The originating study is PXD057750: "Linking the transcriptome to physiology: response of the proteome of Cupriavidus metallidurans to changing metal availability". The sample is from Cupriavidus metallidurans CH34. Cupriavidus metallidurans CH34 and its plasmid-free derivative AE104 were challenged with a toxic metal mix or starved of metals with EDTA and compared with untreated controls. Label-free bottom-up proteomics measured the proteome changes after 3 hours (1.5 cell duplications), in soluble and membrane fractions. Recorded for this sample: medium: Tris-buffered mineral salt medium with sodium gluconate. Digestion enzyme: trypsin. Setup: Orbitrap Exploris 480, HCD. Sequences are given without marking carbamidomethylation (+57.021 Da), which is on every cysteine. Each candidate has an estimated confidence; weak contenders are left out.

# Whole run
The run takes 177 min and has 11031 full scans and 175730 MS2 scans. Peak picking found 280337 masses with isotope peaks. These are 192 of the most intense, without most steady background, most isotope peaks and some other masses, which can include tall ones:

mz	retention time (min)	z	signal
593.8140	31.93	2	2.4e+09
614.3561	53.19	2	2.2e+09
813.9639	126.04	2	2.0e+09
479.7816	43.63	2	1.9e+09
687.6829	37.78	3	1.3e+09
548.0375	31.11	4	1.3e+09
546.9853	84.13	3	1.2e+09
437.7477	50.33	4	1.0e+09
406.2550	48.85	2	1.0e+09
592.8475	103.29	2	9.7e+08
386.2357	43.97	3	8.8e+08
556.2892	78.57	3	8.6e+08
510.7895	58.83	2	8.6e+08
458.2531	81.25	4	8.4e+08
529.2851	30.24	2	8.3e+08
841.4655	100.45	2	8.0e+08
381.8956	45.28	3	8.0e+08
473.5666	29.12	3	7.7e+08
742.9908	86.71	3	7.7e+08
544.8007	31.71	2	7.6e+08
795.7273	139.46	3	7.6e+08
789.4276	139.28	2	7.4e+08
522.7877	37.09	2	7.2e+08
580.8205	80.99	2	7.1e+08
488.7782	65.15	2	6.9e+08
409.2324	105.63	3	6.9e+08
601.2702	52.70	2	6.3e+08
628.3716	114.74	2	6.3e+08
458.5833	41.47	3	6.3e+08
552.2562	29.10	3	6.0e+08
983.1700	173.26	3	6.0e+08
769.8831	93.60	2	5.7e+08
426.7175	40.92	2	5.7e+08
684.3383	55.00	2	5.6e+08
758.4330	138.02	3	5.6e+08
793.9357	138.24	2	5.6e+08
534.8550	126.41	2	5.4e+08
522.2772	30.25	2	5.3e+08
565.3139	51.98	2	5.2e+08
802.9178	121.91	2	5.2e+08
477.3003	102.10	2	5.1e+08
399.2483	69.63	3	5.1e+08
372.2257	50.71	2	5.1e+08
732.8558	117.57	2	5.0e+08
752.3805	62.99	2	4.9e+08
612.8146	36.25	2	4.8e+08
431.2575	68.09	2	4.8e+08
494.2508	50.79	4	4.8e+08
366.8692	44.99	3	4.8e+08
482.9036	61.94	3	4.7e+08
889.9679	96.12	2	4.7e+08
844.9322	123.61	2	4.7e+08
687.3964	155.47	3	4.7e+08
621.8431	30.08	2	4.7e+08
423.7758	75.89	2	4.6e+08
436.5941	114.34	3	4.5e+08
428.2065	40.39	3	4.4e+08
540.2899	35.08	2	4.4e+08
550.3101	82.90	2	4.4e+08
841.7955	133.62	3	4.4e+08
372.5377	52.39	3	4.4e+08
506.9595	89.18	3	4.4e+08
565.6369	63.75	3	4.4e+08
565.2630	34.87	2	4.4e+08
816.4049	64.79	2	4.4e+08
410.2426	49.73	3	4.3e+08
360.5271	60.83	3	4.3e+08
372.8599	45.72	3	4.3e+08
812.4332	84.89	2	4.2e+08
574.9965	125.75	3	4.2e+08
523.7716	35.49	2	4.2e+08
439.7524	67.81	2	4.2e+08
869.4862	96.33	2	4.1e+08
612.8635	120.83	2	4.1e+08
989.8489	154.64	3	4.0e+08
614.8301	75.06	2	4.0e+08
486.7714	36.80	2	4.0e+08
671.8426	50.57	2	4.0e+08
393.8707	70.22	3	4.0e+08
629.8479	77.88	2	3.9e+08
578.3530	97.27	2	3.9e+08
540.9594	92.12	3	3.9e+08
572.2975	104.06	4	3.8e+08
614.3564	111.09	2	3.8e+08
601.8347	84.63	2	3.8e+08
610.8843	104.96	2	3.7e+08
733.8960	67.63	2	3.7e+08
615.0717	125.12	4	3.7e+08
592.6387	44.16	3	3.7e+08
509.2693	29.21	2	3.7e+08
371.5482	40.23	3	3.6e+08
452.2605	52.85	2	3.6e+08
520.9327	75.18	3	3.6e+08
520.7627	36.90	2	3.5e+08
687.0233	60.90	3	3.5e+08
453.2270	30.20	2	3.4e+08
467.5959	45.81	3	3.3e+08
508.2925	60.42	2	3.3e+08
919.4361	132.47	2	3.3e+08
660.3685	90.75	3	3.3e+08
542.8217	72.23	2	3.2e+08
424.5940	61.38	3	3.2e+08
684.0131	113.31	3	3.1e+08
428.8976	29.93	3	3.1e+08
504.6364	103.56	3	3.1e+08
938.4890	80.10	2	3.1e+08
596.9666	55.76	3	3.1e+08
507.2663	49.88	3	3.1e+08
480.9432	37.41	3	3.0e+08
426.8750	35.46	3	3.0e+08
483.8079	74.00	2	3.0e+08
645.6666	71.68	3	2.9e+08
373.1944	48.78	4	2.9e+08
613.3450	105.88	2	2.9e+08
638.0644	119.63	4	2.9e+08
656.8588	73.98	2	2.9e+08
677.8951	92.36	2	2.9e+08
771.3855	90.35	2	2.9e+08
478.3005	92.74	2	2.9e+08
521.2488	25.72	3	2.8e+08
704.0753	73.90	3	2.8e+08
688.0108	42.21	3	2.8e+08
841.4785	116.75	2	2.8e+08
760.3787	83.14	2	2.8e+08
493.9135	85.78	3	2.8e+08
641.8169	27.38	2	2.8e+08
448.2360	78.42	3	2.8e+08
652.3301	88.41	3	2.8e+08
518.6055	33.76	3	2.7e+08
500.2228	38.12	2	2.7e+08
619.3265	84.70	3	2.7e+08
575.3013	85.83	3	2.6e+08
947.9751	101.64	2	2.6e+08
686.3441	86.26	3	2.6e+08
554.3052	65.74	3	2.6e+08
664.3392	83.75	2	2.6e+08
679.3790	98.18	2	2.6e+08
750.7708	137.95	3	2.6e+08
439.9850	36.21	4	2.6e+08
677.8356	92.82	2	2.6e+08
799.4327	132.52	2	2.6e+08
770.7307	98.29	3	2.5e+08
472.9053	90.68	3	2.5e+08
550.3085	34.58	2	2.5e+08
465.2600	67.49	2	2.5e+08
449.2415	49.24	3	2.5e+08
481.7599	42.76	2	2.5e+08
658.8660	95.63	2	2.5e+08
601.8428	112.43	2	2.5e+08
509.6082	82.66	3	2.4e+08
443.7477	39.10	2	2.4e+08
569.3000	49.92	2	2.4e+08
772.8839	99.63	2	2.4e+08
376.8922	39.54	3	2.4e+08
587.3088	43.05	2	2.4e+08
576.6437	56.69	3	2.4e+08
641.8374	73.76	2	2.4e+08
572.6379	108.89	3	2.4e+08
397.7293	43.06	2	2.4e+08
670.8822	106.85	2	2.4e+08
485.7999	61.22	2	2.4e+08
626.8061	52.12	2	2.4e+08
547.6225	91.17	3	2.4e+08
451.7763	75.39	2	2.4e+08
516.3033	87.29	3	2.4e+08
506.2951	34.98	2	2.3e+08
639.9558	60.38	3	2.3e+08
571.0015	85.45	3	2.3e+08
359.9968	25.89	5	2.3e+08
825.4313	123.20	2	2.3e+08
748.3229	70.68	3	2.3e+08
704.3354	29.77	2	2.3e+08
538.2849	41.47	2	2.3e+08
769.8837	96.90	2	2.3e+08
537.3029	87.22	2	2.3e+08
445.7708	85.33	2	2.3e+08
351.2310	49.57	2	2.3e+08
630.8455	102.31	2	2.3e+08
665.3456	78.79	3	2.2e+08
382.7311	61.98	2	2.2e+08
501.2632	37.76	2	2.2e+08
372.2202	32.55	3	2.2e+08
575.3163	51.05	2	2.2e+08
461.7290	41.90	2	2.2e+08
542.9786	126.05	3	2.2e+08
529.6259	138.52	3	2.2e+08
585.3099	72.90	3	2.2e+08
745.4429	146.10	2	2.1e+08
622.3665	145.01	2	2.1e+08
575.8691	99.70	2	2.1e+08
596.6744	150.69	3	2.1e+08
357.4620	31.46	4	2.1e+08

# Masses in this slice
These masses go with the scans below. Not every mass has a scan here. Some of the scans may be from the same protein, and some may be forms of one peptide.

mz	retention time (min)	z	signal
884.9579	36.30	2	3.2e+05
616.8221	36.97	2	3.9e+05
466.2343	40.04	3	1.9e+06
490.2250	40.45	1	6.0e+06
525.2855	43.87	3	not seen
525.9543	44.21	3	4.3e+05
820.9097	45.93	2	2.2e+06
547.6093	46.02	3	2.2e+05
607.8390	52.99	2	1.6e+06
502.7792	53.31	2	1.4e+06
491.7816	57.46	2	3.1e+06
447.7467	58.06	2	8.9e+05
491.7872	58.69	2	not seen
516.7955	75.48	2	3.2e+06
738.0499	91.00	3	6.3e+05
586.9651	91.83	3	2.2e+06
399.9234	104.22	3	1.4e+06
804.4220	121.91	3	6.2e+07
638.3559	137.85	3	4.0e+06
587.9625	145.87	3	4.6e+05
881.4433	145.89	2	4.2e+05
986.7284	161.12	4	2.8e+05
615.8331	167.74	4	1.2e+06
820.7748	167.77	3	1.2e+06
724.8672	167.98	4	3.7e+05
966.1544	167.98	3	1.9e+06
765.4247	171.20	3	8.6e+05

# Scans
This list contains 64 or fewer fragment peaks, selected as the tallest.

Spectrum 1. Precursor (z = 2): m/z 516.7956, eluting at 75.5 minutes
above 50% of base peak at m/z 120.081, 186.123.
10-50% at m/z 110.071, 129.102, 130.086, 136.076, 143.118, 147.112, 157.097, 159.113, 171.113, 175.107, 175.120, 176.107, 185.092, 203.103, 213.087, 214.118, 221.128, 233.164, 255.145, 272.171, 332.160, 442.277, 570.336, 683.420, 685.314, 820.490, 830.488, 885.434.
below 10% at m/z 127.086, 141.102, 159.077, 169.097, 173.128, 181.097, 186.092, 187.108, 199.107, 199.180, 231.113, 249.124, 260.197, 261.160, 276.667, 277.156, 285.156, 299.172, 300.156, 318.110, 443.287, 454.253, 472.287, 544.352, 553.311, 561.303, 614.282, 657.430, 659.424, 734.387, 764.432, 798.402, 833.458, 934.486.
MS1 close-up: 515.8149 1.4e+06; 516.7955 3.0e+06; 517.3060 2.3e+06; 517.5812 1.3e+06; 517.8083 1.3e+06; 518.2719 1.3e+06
What each peak is:
- 120.081: immonium F
- 143.118: internal GI-CO
- 171.113: internal GI
- 175.107: a2
- 175.120: y1
- 185.092: b2-H2O
- 203.103: b2
- 233.164: internal FL-CO
- 255.145: y2-NH3
- 261.160: internal FL
- 272.171: y2
- 277.156: y5-NH3++
- 299.172: internal LQG
- 332.160: b3-H2O
- 442.277: y4
- 553.311: y5-NH3
- 570.336: y5
- 683.420: y6
- 830.488: y7
Proposed peptide: TTFLQGIPR (confidence 99%)
Apparently also in the isolation window: FTMADVSLACAAHR/3 at m/z 517.25, with b2 249.124, y4 454.253, y5 614.282, y7 798.402, y8 885.434

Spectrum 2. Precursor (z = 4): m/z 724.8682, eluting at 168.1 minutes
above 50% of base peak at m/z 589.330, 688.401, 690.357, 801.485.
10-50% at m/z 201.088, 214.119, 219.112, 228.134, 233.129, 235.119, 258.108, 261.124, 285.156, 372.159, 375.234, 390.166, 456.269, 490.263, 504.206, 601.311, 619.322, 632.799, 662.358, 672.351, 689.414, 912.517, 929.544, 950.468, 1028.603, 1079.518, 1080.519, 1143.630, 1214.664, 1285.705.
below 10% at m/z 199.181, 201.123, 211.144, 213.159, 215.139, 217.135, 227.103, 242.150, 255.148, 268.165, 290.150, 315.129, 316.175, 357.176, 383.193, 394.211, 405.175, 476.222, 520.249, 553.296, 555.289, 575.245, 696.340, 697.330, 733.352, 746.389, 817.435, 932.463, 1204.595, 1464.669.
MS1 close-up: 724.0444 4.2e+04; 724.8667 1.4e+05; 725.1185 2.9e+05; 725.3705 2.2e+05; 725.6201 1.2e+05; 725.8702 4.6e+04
What each peak is:
- 201.088: internal AE
- 201.123: internal SL
- 213.159: internal IV
- 219.112: internal AF
- 228.134: internal VQ
- 233.129: internal PY-CO
- 235.119: b2
- 242.150: internal QI
- 258.108: internal AAD
- 261.124: internal PY
- 268.165: internal PVA
- 290.150: internal AFA
- 315.129: internal ENA
- 316.175: b3-H2O
- 357.176: internal ADVA
- 375.234: y3
- 383.193: internal PVAD
- 390.166: internal PYE
- 394.211: b8++
- 405.175: internal FAAD
- 456.269: y8-H2O++
- 490.263: y4
- 504.206: internal PYEN
- 520.249: b5
- 553.296: internal PVADVA
- 575.245: internal PYENA
- 589.330: y5
- 601.311: b6-H2O
- 619.322: b6
- 632.799: b12++
- 662.358: a7
- 672.351: b7-H2O
- 688.401: y6
- 690.357: b7
- 697.330: b13++
- 801.485: y7
- 912.517: y8-NH3
- 929.544: y8
- 932.463: b9-H2O
- 950.468: b9
- 1028.603: y9
- 1079.518: b10
- 1080.519: b10 isotope
- 1143.630: y10
- 1214.664: y11
- 1285.705: y12
- 1464.669: b14
Proposed peptide: HPVADVAPYENAEAFAADVQIVVDSLR (confidence 99%)

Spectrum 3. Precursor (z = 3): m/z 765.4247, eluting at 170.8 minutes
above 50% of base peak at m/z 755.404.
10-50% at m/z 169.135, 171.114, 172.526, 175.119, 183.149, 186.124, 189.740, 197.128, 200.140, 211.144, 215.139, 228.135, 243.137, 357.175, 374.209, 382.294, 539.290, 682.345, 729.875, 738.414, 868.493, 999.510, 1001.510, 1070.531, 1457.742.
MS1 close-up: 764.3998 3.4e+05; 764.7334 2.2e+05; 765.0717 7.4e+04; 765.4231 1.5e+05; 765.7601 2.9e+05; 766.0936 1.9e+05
What each peak is:
- 200.140: a2
- 228.135: b2
- 357.175: b3
- 539.290: b5-H2O
- 755.404: y7
- 868.493: y8
Proposed peptide: NLETVIAATLEASLLPTQNAPK (confidence 60%); another sequence or form (confidence 40%)

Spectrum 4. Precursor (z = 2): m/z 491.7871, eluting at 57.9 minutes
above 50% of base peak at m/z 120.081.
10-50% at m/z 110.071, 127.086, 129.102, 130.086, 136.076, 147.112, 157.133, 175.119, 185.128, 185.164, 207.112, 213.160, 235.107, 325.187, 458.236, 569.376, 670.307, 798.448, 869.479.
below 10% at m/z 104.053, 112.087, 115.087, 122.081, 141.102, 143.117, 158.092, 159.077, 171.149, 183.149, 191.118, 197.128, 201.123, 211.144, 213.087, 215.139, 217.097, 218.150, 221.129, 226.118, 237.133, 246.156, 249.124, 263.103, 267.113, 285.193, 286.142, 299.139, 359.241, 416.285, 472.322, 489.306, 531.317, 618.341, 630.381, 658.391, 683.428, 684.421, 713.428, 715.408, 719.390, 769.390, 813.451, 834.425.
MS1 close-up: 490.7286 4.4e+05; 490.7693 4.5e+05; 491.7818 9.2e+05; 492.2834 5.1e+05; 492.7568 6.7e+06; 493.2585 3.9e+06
What each peak is:
- 112.087: immonium R-NH3
- 157.133: a2
- 158.092: y1-NH3
- 175.119: y1
- 185.128: b2
- 246.156: y2
- 285.193: y5++
- 325.187: internal NPL
- 359.241: y3
- 472.322: y4
- 569.376: y5
- 683.428: y6
- 798.448: y7
- 869.479: y8
Proposed peptide: LADNPLLAR (confidence 99%)

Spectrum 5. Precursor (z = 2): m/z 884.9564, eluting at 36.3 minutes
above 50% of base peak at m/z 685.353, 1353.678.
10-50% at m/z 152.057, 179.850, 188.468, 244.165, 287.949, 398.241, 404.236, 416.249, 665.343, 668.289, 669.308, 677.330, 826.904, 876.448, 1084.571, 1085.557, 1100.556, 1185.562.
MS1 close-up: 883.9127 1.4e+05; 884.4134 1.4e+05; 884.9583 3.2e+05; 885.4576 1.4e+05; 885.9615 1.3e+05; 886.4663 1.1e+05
What each peak is:
- 244.165: y2
- 398.241: b4-H2O
- 416.249: b4
- 677.330: y14++
- 685.353: y7
- 876.448: p-NH3++
- 1084.571: b11
- 1185.562: y12
- 1353.678: y14
Proposed peptide: KSVTPASGQLDPEGASPK (confidence 60%); another sequence or form (confidence 40%)

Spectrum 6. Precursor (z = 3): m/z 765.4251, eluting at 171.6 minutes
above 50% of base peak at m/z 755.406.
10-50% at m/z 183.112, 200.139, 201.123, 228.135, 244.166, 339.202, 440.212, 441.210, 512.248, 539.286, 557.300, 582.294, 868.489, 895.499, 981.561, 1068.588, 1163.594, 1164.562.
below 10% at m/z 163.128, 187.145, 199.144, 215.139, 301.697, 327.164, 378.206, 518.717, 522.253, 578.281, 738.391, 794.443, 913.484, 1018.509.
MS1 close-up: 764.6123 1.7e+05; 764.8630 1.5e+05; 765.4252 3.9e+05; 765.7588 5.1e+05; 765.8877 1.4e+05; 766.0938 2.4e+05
What each peak is:
- 183.112: internal TV-H2O
- 187.145: internal TL-CO
- 200.139: a2
- 201.123: internal TV
- 215.139: internal TL
- 228.135: b2
- 244.166: y2
- 327.164: internal PTQ
- 378.206: y7++
- 440.212: b4-H2O
- 441.210: internal PTQN
- 512.248: internal PTQNA
- 539.286: b5-H2O
- 755.406: y7
- 794.443: b8-H2O
- 868.489: y8
Proposed peptide: NLETVIAATLEASLLPTQNAPK (confidence 90%)

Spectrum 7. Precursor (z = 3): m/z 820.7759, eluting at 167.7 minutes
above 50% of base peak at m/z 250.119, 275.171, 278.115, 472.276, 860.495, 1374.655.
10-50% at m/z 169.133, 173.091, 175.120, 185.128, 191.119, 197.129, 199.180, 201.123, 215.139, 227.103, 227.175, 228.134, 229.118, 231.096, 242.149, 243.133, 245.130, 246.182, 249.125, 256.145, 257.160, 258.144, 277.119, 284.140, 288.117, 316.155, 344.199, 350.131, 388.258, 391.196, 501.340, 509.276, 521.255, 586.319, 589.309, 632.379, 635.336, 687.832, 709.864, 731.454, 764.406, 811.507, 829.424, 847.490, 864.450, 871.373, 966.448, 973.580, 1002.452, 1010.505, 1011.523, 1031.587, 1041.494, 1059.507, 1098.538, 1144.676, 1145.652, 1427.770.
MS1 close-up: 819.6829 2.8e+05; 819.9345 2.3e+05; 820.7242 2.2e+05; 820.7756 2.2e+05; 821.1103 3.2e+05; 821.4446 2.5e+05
What each peak is:
- 250.119: a2
- 257.160: y2-H2O
- 258.144: y2-NH3
- 275.171: y2
- 278.115: b2
- 344.199: internal VML
- 388.258: y3
- 391.196: b3
- 501.340: y4
- 521.255: b9-H2O++
- 632.379: y5
- 687.832: b12++
- 731.454: y6
- 829.424: b7
- 860.495: y7
- 973.580: y8
- 1041.494: b9-H2O
- 1059.507: b9
- 1374.655: b12
Proposed peptide: NYIISHTETLSDLIEVMLLQK (confidence 99%)

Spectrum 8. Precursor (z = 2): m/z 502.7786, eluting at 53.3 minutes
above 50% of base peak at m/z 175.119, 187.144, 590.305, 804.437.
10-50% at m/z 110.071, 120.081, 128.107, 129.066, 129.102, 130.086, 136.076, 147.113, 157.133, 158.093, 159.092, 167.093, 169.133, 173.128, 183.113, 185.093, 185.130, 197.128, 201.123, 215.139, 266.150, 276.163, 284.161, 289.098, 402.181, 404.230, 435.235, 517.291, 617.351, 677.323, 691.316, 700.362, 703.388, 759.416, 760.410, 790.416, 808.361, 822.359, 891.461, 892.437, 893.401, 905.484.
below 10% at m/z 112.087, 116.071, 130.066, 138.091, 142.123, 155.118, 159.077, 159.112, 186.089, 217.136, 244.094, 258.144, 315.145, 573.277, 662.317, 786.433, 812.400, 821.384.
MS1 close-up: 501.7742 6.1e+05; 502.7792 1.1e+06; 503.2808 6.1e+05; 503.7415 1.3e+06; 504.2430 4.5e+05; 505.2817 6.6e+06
What each peak is:
- 112.087: immonium R-NH3
- 158.093: y1-NH3
- 159.092: immonium W
- 173.128: a2
- 175.119: y1
- 183.113: b2-H2O
- 187.144: internal TL-CO
- 197.128: internal TL-H2O
- 201.123: b2
- 215.139: internal TL
- 276.163: y2
- 284.161: b3-H2O
- 315.145: internal WQ
- 404.230: y3
- 573.277: y4-NH3
- 590.305: y4
- 703.388: y5
- 786.433: y6-H2O
- 804.437: y6
- 905.484: y7
Proposed peptide: VTTLWQTR (confidence 99%)

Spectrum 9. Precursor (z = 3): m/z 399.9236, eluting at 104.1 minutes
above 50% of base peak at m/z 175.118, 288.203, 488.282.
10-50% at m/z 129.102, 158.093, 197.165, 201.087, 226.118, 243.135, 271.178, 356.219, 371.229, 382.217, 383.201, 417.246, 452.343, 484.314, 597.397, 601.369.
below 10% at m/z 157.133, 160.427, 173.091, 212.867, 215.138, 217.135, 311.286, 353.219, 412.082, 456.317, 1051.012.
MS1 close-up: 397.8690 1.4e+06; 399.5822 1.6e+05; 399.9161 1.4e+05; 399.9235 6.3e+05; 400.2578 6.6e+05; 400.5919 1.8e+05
What each peak is:
- 158.093: y1-NH3
- 173.091: internal AE-CO
- 175.118: y1
- 201.087: internal AE
- 215.138: internal LE-CO
- 243.135: internal LE
- 271.178: y2-NH3
- 288.203: y2
- 353.219: b3-H2O
- 356.219: internal LEL
- 371.229: b3
- 417.246: y3
- 456.317: a4
- 484.314: b4
- 488.282: y4
- 597.397: b5
- 601.369: y5
Proposed peptide: KLELLLAELR (confidence 99%)

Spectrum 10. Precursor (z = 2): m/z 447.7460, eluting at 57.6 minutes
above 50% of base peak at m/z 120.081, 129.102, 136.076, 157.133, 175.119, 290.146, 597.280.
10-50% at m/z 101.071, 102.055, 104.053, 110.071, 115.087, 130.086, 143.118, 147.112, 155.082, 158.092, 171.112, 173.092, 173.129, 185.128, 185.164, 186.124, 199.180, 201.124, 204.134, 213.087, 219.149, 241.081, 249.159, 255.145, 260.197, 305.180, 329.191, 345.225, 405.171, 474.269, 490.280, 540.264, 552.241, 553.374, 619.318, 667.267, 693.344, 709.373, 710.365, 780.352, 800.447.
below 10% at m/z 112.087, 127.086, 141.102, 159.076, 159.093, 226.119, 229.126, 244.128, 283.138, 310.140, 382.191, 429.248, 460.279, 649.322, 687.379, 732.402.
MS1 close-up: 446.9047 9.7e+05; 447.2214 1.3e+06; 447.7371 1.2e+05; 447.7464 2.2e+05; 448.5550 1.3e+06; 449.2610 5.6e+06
What each peak is:
- 104.053: immonium M
- 112.087: immonium R-NH3
- 136.076: immonium Y
- 157.133: a2
- 158.092: y1-NH3
- 175.119: y1
- 185.128: b2
- 229.126: y2-NH3
- 540.264: y4
- 597.280: y5
- 693.344: y6-NH3
- 710.365: y6
Proposed peptide: ALIGMYAR (confidence 75%); another sequence or form (confidence 25%)

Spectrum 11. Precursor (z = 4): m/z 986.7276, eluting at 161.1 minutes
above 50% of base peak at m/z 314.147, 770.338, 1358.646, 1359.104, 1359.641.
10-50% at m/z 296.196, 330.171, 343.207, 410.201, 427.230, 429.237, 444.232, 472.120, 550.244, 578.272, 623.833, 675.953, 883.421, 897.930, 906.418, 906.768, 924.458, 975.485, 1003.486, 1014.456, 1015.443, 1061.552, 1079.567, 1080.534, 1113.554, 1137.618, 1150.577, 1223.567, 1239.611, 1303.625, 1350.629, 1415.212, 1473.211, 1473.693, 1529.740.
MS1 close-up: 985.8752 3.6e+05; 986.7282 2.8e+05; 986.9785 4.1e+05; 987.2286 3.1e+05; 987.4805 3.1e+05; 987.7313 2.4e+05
What each peak is:
- 314.147: b4
- 330.171: y3-H2O
- 410.201: b5-NH3
- 427.230: b5
- 429.237: internal SLLD
- 550.244: y5
- 770.338: y7
- 883.421: y8
- 1014.456: y9
- 1358.646: y25++
- 1529.740: b15
Proposed peptide: NAAGIMESLLDLPGFDSVIAHHGVEQEVMLGYSDSNK (confidence 60%); another sequence or form (confidence 40%)

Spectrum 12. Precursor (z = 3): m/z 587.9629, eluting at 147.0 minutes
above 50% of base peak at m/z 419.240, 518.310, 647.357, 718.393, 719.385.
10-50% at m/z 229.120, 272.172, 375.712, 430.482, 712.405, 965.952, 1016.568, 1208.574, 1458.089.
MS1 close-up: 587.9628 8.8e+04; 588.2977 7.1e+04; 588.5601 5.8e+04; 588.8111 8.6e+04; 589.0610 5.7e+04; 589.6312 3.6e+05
What each peak is:
- 229.120: internal DI
- 272.172: y2
- 419.240: y3
- 518.310: y4
- 647.357: y5
- 718.393: y6
Proposed peptide: LMAELEEDIAEVFPR (confidence 90%)

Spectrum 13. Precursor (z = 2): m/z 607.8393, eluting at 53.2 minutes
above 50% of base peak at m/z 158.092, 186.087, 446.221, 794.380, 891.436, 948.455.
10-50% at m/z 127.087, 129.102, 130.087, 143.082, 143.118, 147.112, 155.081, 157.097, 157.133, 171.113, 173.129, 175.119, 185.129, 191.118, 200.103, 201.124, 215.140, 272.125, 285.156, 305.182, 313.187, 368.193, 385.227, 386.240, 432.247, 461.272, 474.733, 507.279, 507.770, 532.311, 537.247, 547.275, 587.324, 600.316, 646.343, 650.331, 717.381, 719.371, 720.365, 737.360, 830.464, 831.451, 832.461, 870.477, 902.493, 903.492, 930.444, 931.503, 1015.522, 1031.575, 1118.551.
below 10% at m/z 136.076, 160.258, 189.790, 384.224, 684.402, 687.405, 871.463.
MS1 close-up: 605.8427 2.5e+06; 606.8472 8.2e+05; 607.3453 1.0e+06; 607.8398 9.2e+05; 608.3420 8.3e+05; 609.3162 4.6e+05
What each peak is:
- 129.102: y1-H2O
- 130.087: y1-NH3
- 147.112: y1
- 157.133: a2
- 185.129: b2
- 305.182: y3
- 313.187: b3
- 384.224: b4
- 386.240: y4-H2O
- 461.272: y5
- 532.311: y6
- 831.451: y9
- 902.493: y10
Proposed peptide: ALQAIDAAGVTGK (confidence 90%)

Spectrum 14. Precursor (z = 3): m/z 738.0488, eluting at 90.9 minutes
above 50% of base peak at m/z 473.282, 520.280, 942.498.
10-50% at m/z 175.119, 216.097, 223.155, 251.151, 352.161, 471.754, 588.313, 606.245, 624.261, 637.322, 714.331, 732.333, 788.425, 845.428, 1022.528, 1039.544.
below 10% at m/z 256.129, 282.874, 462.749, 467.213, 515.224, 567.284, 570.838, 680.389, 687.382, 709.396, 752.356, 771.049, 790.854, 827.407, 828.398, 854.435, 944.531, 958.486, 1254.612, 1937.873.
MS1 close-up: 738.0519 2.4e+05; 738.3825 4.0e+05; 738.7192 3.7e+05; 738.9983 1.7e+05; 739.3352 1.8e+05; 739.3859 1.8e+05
What each peak is:
- 175.119: y1
- 216.097: internal SQ
- 256.129: internal GPT
- 352.161: b5-H2O
- 462.749: y9-H2O++
- 471.754: y9++
- 473.282: y4
- 515.224: b6-H2O
- 520.280: y10++
- 588.313: y5
- 687.382: y6
- 714.331: b8-H2O
- 732.333: b8
- 788.425: y7
- 827.407: b9-H2O
- 828.398: b9-NH3
- 845.428: b9
- 942.498: y9
- 958.486: b10
- 1022.528: y10-NH3
- 1039.544: y10
Proposed peptide: GGGPTYQAILSQPPGTVN(+0.98)GQIR (confidence 90%)

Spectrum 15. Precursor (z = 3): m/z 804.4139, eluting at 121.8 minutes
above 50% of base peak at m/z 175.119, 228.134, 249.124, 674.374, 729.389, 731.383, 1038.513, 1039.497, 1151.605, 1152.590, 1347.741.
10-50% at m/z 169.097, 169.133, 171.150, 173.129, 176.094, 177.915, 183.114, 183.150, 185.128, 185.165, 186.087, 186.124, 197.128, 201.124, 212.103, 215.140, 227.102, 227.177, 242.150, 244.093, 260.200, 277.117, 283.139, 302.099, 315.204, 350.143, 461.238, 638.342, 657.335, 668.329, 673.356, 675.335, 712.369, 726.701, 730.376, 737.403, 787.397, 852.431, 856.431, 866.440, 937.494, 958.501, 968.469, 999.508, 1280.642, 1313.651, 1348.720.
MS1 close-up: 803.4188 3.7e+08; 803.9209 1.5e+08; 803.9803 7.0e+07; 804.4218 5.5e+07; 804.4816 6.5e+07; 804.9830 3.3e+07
What each peak is:
- 175.119: y1
- 249.124: a2
- 277.117: b2
- 302.099: internal DDA
- 674.374: y12++
- 712.369: y6-NH3
- 729.389: y6
- 866.440: y7
- 937.494: y8
- 1038.513: y9
- 1151.605: y10
- 1347.741: y12
Proposed peptide: EFLDDALIM(+15.99)PVLTAHPTEVQR (confidence 90%)

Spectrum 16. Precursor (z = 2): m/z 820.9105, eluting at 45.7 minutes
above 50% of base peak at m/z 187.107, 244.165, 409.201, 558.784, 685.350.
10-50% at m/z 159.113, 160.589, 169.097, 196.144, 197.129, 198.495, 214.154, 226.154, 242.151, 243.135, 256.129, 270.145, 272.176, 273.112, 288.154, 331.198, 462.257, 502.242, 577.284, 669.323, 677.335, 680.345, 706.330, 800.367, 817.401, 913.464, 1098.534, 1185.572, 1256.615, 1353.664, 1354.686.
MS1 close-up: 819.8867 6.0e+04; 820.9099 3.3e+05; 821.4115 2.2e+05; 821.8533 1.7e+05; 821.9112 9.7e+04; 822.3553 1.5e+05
What each peak is:
- 159.113: a2
- 169.097: b2-H2O
- 187.107: b2
- 214.154: internal QL-CO
- 226.154: y2-H2O
- 242.151: internal QL
- 244.165: y2
- 256.129: internal PAS
- 270.145: b3-H2O
- 288.154: b3
- 331.198: y3
- 677.335: y14++
- 685.350: y7
- 800.367: y8
- 913.464: y9
- 1098.534: y11
- 1185.572: y12
- 1256.615: y13
- 1353.664: y14
Proposed peptide: SVTPASGQLDPEGASPK (confidence 99%)

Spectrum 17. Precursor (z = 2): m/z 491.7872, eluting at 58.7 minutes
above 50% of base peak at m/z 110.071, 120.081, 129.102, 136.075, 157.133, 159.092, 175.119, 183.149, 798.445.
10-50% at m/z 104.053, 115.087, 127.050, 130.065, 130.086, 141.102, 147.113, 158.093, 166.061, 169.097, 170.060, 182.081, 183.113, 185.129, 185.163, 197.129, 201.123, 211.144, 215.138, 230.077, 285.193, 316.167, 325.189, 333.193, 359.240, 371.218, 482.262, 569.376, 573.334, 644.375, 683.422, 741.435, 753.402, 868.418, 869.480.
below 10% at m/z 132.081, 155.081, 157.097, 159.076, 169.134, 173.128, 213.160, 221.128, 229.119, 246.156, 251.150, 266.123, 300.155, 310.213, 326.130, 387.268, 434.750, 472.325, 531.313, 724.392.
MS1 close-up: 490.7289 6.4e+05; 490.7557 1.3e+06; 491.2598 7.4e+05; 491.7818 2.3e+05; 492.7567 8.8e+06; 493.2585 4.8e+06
The same precursor as scan 4. Recurring here: scan 4's y2, y3, y4, y5, y5++, y6, y7 and y8.
What each peak is:
- 157.133: a2
- 158.093: y1-NH3
- 175.119: y1
- 185.129: b2
- 246.156: y2
- 285.193: y5++
- 300.155: b3
- 325.189: internal NPL
- 359.240: y3
- 472.325: y4
- 569.376: y5
- 683.422: y6
- 798.445: y7
- 869.480: y8
Proposed peptide: LADNPLLAR (confidence 99%)

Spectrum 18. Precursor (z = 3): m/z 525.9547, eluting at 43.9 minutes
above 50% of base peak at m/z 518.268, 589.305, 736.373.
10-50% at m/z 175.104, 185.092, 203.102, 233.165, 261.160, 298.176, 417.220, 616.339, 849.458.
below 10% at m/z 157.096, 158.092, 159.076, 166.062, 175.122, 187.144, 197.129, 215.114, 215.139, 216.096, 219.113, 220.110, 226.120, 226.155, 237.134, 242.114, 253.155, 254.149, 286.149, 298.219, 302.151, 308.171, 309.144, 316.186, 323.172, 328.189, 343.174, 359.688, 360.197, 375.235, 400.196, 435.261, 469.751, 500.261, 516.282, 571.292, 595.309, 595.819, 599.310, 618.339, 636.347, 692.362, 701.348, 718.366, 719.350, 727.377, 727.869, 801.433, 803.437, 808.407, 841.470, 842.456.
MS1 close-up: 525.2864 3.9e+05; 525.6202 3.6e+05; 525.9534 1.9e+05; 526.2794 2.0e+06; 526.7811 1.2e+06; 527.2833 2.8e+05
What each peak is:
- 158.092: y1-NH3
- 237.134: b2
- 308.171: b3
- 375.235: y3
- 469.751: y9++
- 599.310: y6-NH3
- 616.339: y6
- 618.339: b7-H2O
- 636.347: b7
- 727.377: y7-NH3
Proposed peptide: VHALAGSPPQPGSLSR with an M+2 precursor (confidence 75%); another sequence or form (confidence 25%)

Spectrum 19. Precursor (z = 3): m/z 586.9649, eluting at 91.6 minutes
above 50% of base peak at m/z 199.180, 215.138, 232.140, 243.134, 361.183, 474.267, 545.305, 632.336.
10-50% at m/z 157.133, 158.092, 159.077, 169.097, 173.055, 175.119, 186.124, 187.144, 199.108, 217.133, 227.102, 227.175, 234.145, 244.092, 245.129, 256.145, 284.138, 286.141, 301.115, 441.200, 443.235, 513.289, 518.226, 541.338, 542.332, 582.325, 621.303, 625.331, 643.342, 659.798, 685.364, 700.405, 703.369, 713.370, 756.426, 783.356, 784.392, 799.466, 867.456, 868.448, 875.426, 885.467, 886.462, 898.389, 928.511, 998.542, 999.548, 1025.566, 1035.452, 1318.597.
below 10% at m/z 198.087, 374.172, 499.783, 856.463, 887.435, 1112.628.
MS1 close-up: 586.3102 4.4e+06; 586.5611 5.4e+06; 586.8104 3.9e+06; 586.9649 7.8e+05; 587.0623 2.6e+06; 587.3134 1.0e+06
What each peak is:
- 158.092: y1-NH3
- 175.119: y1
- 199.180: a2
- 227.175: b2
- 518.226: y8++
- 659.798: y10++
- 783.356: y6
- 898.389: y7
- 1035.452: y8
- 1318.597: y10
Proposed peptide: LLTLPWHDYSEQTR (confidence 90%)

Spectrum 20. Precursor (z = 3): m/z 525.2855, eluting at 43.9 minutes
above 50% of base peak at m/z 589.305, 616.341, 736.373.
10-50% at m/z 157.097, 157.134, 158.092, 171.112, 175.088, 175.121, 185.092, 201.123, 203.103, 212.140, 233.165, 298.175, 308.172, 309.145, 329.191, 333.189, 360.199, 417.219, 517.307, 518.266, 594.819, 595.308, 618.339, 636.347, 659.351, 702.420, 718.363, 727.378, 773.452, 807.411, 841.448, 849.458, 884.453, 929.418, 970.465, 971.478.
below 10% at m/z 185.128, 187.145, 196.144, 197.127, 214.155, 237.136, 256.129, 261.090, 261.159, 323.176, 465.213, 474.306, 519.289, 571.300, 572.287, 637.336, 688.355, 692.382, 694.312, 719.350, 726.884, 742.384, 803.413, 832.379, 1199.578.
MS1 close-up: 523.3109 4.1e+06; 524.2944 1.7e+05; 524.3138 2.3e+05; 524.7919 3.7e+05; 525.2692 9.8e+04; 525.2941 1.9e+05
What each peak is:
- 158.092: y1-NH3
- 175.121: y1
- 237.136: b2
- 308.172: b3
- 519.289: y5
- 616.341: y6
- 618.339: b7-H2O
- 636.347: b7
- 727.378: y7-NH3
- 841.448: y8
Proposed peptide: VHALAGSPPQPGSLSR (confidence 90%)
Apparently also in the isolation window: TTLFATGGAGR/2 at m/z 526.28, with b2 203.103, y4 360.199, y5 417.219, y6 518.266, y7 589.305, y8 736.373, y9 849.458

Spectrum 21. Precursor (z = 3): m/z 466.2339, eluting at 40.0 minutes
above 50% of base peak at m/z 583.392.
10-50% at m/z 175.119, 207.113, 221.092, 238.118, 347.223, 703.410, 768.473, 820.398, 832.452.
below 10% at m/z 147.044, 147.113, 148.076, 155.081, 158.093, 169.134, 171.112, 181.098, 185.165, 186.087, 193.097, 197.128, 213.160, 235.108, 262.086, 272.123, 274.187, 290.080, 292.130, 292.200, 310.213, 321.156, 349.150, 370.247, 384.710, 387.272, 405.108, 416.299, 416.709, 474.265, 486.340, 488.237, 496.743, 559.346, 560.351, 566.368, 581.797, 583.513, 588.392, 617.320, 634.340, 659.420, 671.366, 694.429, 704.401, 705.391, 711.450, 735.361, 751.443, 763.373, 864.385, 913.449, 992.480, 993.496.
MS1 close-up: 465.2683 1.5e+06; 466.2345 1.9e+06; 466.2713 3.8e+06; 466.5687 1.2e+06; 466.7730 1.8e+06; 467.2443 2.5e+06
What each peak is:
- 147.113: y1
- 207.113: a2
- 235.108: b2
- 292.130: b3
- 416.299: y3
- 488.237: y8-NH3++
- 496.743: y8++
- 581.797: y10++
- 588.392: y5
- 617.320: y11++
- 703.410: y6
- 832.452: y7
- 992.480: y8
Proposed peptide: YAGLCEDTALRK (confidence 99%)

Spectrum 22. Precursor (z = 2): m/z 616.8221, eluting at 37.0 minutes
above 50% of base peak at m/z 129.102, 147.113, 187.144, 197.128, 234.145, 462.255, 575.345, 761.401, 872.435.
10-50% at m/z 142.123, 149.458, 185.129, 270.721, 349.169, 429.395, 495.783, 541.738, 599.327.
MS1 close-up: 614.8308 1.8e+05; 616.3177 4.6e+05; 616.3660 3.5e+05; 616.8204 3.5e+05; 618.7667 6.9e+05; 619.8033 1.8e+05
What each peak is:
- 129.102: y1-H2O
- 147.113: y1
- 187.144: a2
- 197.128: b2-H2O
- 234.145: y2
- 349.169: y3
- 462.255: y4
- 575.345: y5
- 761.401: y7
- 872.435: y8-NH3
Proposed peptide: LTEQGEIIN(+0.98)SK (confidence 99%)

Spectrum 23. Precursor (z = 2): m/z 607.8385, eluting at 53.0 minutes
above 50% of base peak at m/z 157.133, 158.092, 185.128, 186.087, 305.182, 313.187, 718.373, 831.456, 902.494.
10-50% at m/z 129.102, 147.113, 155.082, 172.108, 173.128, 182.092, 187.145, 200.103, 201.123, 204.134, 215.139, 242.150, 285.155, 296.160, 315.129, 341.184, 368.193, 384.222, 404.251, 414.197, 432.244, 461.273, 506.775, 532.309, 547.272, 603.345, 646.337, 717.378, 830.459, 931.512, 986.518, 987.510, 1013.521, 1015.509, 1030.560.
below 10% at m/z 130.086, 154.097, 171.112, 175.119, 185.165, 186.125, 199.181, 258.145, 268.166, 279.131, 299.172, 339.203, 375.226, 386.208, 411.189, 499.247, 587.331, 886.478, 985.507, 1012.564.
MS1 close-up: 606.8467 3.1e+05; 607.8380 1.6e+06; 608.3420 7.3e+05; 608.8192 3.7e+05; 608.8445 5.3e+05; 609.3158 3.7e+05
The same precursor as scan 13 and at about the same time. The peaks in common include that scan's b3, b4, y1, y3, y5, y6, y9 and y10.
What each peak is:
- 129.102: y1-H2O
- 130.086: y1-NH3
- 147.113: y1
- 157.133: a2
- 172.108: internal QA-CO
- 173.128: internal VT-CO
- 185.128: b2
- 186.125: y2-H2O
- 200.103: internal QA
- 201.123: internal VT
- 204.134: y2
- 242.150: internal LQ
- 258.145: y6-NH3++
- 296.160: b3-NH3
- 299.172: internal AAGV
- 305.182: y3
- 313.187: b3
- 315.129: internal DAAG
- 384.222: b4
- 404.251: y4
- 461.273: y5
- 506.775: y11-H2O++
- 532.309: y6
- 603.345: y7
- 718.373: y8
- 831.456: y9
- 902.494: y10
- 1013.521: y11-NH3
- 1030.560: y11
Proposed peptide: ALQAIDAAGVTGK (confidence 99%)

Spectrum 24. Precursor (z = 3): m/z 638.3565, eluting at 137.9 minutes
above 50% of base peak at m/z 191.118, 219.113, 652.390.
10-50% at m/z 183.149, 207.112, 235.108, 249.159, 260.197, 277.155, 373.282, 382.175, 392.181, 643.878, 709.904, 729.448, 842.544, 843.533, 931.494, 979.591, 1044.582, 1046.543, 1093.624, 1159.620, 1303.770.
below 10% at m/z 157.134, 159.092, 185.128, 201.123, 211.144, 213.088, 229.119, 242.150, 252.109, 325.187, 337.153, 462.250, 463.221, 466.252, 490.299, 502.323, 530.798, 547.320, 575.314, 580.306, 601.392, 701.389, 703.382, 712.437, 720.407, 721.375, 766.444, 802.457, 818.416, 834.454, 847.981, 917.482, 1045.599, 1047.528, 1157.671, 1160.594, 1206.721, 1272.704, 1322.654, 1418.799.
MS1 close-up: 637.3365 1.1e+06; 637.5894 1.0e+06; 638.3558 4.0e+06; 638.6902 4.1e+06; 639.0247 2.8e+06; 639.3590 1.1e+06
What each peak is:
- 183.149: internal PL-CO
- 191.118: a2
- 201.123: internal LD-CO
- 207.112: internal AY-CO
- 211.144: internal PL
- 213.088: internal DP
- 219.113: b2
- 229.119: internal LD
- 235.108: internal AY
- 242.150: internal LQ
- 249.159: internal YL-CO
- 252.109: internal NH
- 260.197: y2
- 277.155: internal YL
- 325.187: internal PLN
- 373.282: y3
- 382.175: b3
- 392.181: internal YLD
- 463.221: internal AYLD
- 490.299: y8++
- 502.323: y4
- 547.320: y9++
- 601.392: y5
- 643.878: y11-NH3++
- 652.390: y11++
- 701.389: y12-NH3++
- 709.904: y12++
- 729.448: y6
- 766.444: y13++
- 847.981: y14++
- 979.591: y8
- 1093.624: y9
- 1206.721: y10
- 1303.770: y11
- 1418.799: y12
Proposed peptide: FAYLDPLNHLQVELLK (confidence 99%)

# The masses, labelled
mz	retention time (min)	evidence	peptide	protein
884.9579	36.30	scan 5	KSVTPASGQLDPEGASPK (uncertain)	ppc, if the peptide is right
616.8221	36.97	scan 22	LTEQGEIIN(+0.98)SK	ppc
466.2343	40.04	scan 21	YAGLCEDTALRK	ppc
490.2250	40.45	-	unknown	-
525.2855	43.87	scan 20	VHALAGSPPQPGSLSR	ppc
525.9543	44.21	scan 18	VHALAGSPPQPGSLSR with an M+2 precursor (uncertain)	ppc, if the peptide is right
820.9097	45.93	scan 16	SVTPASGQLDPEGASPK	ppc
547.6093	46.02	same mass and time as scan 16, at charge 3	SVTPASGQLDPEGASPK	ppc
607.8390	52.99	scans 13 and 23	ALQAIDAAGVTGK	ppc
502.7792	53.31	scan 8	VTTLWQTR	ppc
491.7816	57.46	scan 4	LADNPLLAR	ppc
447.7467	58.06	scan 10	ALIGMYAR (uncertain)	ppc, if the peptide is right
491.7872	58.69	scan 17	LADNPLLAR	ppc
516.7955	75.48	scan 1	TTFLQGIPR	ppc
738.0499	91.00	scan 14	GGGPTYQAILSQPPGTVN(+0.98)GQIR	ppc
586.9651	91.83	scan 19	LLTLPWHDYSEQTR	ppc
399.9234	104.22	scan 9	KLELLLAELR	ppc
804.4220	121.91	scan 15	EFLDDALIM(+15.99)PVLTAHPTEVQR	ppc
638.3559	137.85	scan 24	FAYLDPLNHLQVELLK	ppc
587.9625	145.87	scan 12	LMAELEEDIAEVFPR	ppc
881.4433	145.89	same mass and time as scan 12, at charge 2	LMAELEEDIAEVFPR	ppc
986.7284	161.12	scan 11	NAAGIMESLLDLPGFDSVIAHHGVEQEVMLGYSDSNK (uncertain)	ppc, if the peptide is right
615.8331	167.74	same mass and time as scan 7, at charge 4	NYIISHTETLSDLIEVMLLQK	ppc
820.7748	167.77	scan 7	NYIISHTETLSDLIEVMLLQK	ppc
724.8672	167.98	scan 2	HPVADVAPYENAEAFAADVQIVVDSLR	ppc
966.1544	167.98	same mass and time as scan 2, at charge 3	HPVADVAPYENAEAFAADVQIVVDSLR	ppc
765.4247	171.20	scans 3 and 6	NLETVIAATLEASLLPTQNAPK	ppc

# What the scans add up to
- Scans 1, 2, 4, 6, 7, 8, 9, 12, 13, 14, 15, 16, 17, 19, 20, 21, 22, 23 and 24: 17 peptides of Phosphoenolpyruvate carboxylase (ppc, Q1LJQ3). These scans cover residues 19-35, 170-198, 202-222, 259-266, 288-311, 431-457, 520-529, 533-546, 569-589, 701-733, 743-764, 910-921, 948-956 and 962-977 of its 1009 residues. Scans 3, 5, 10, 11 and 18 may belong here too.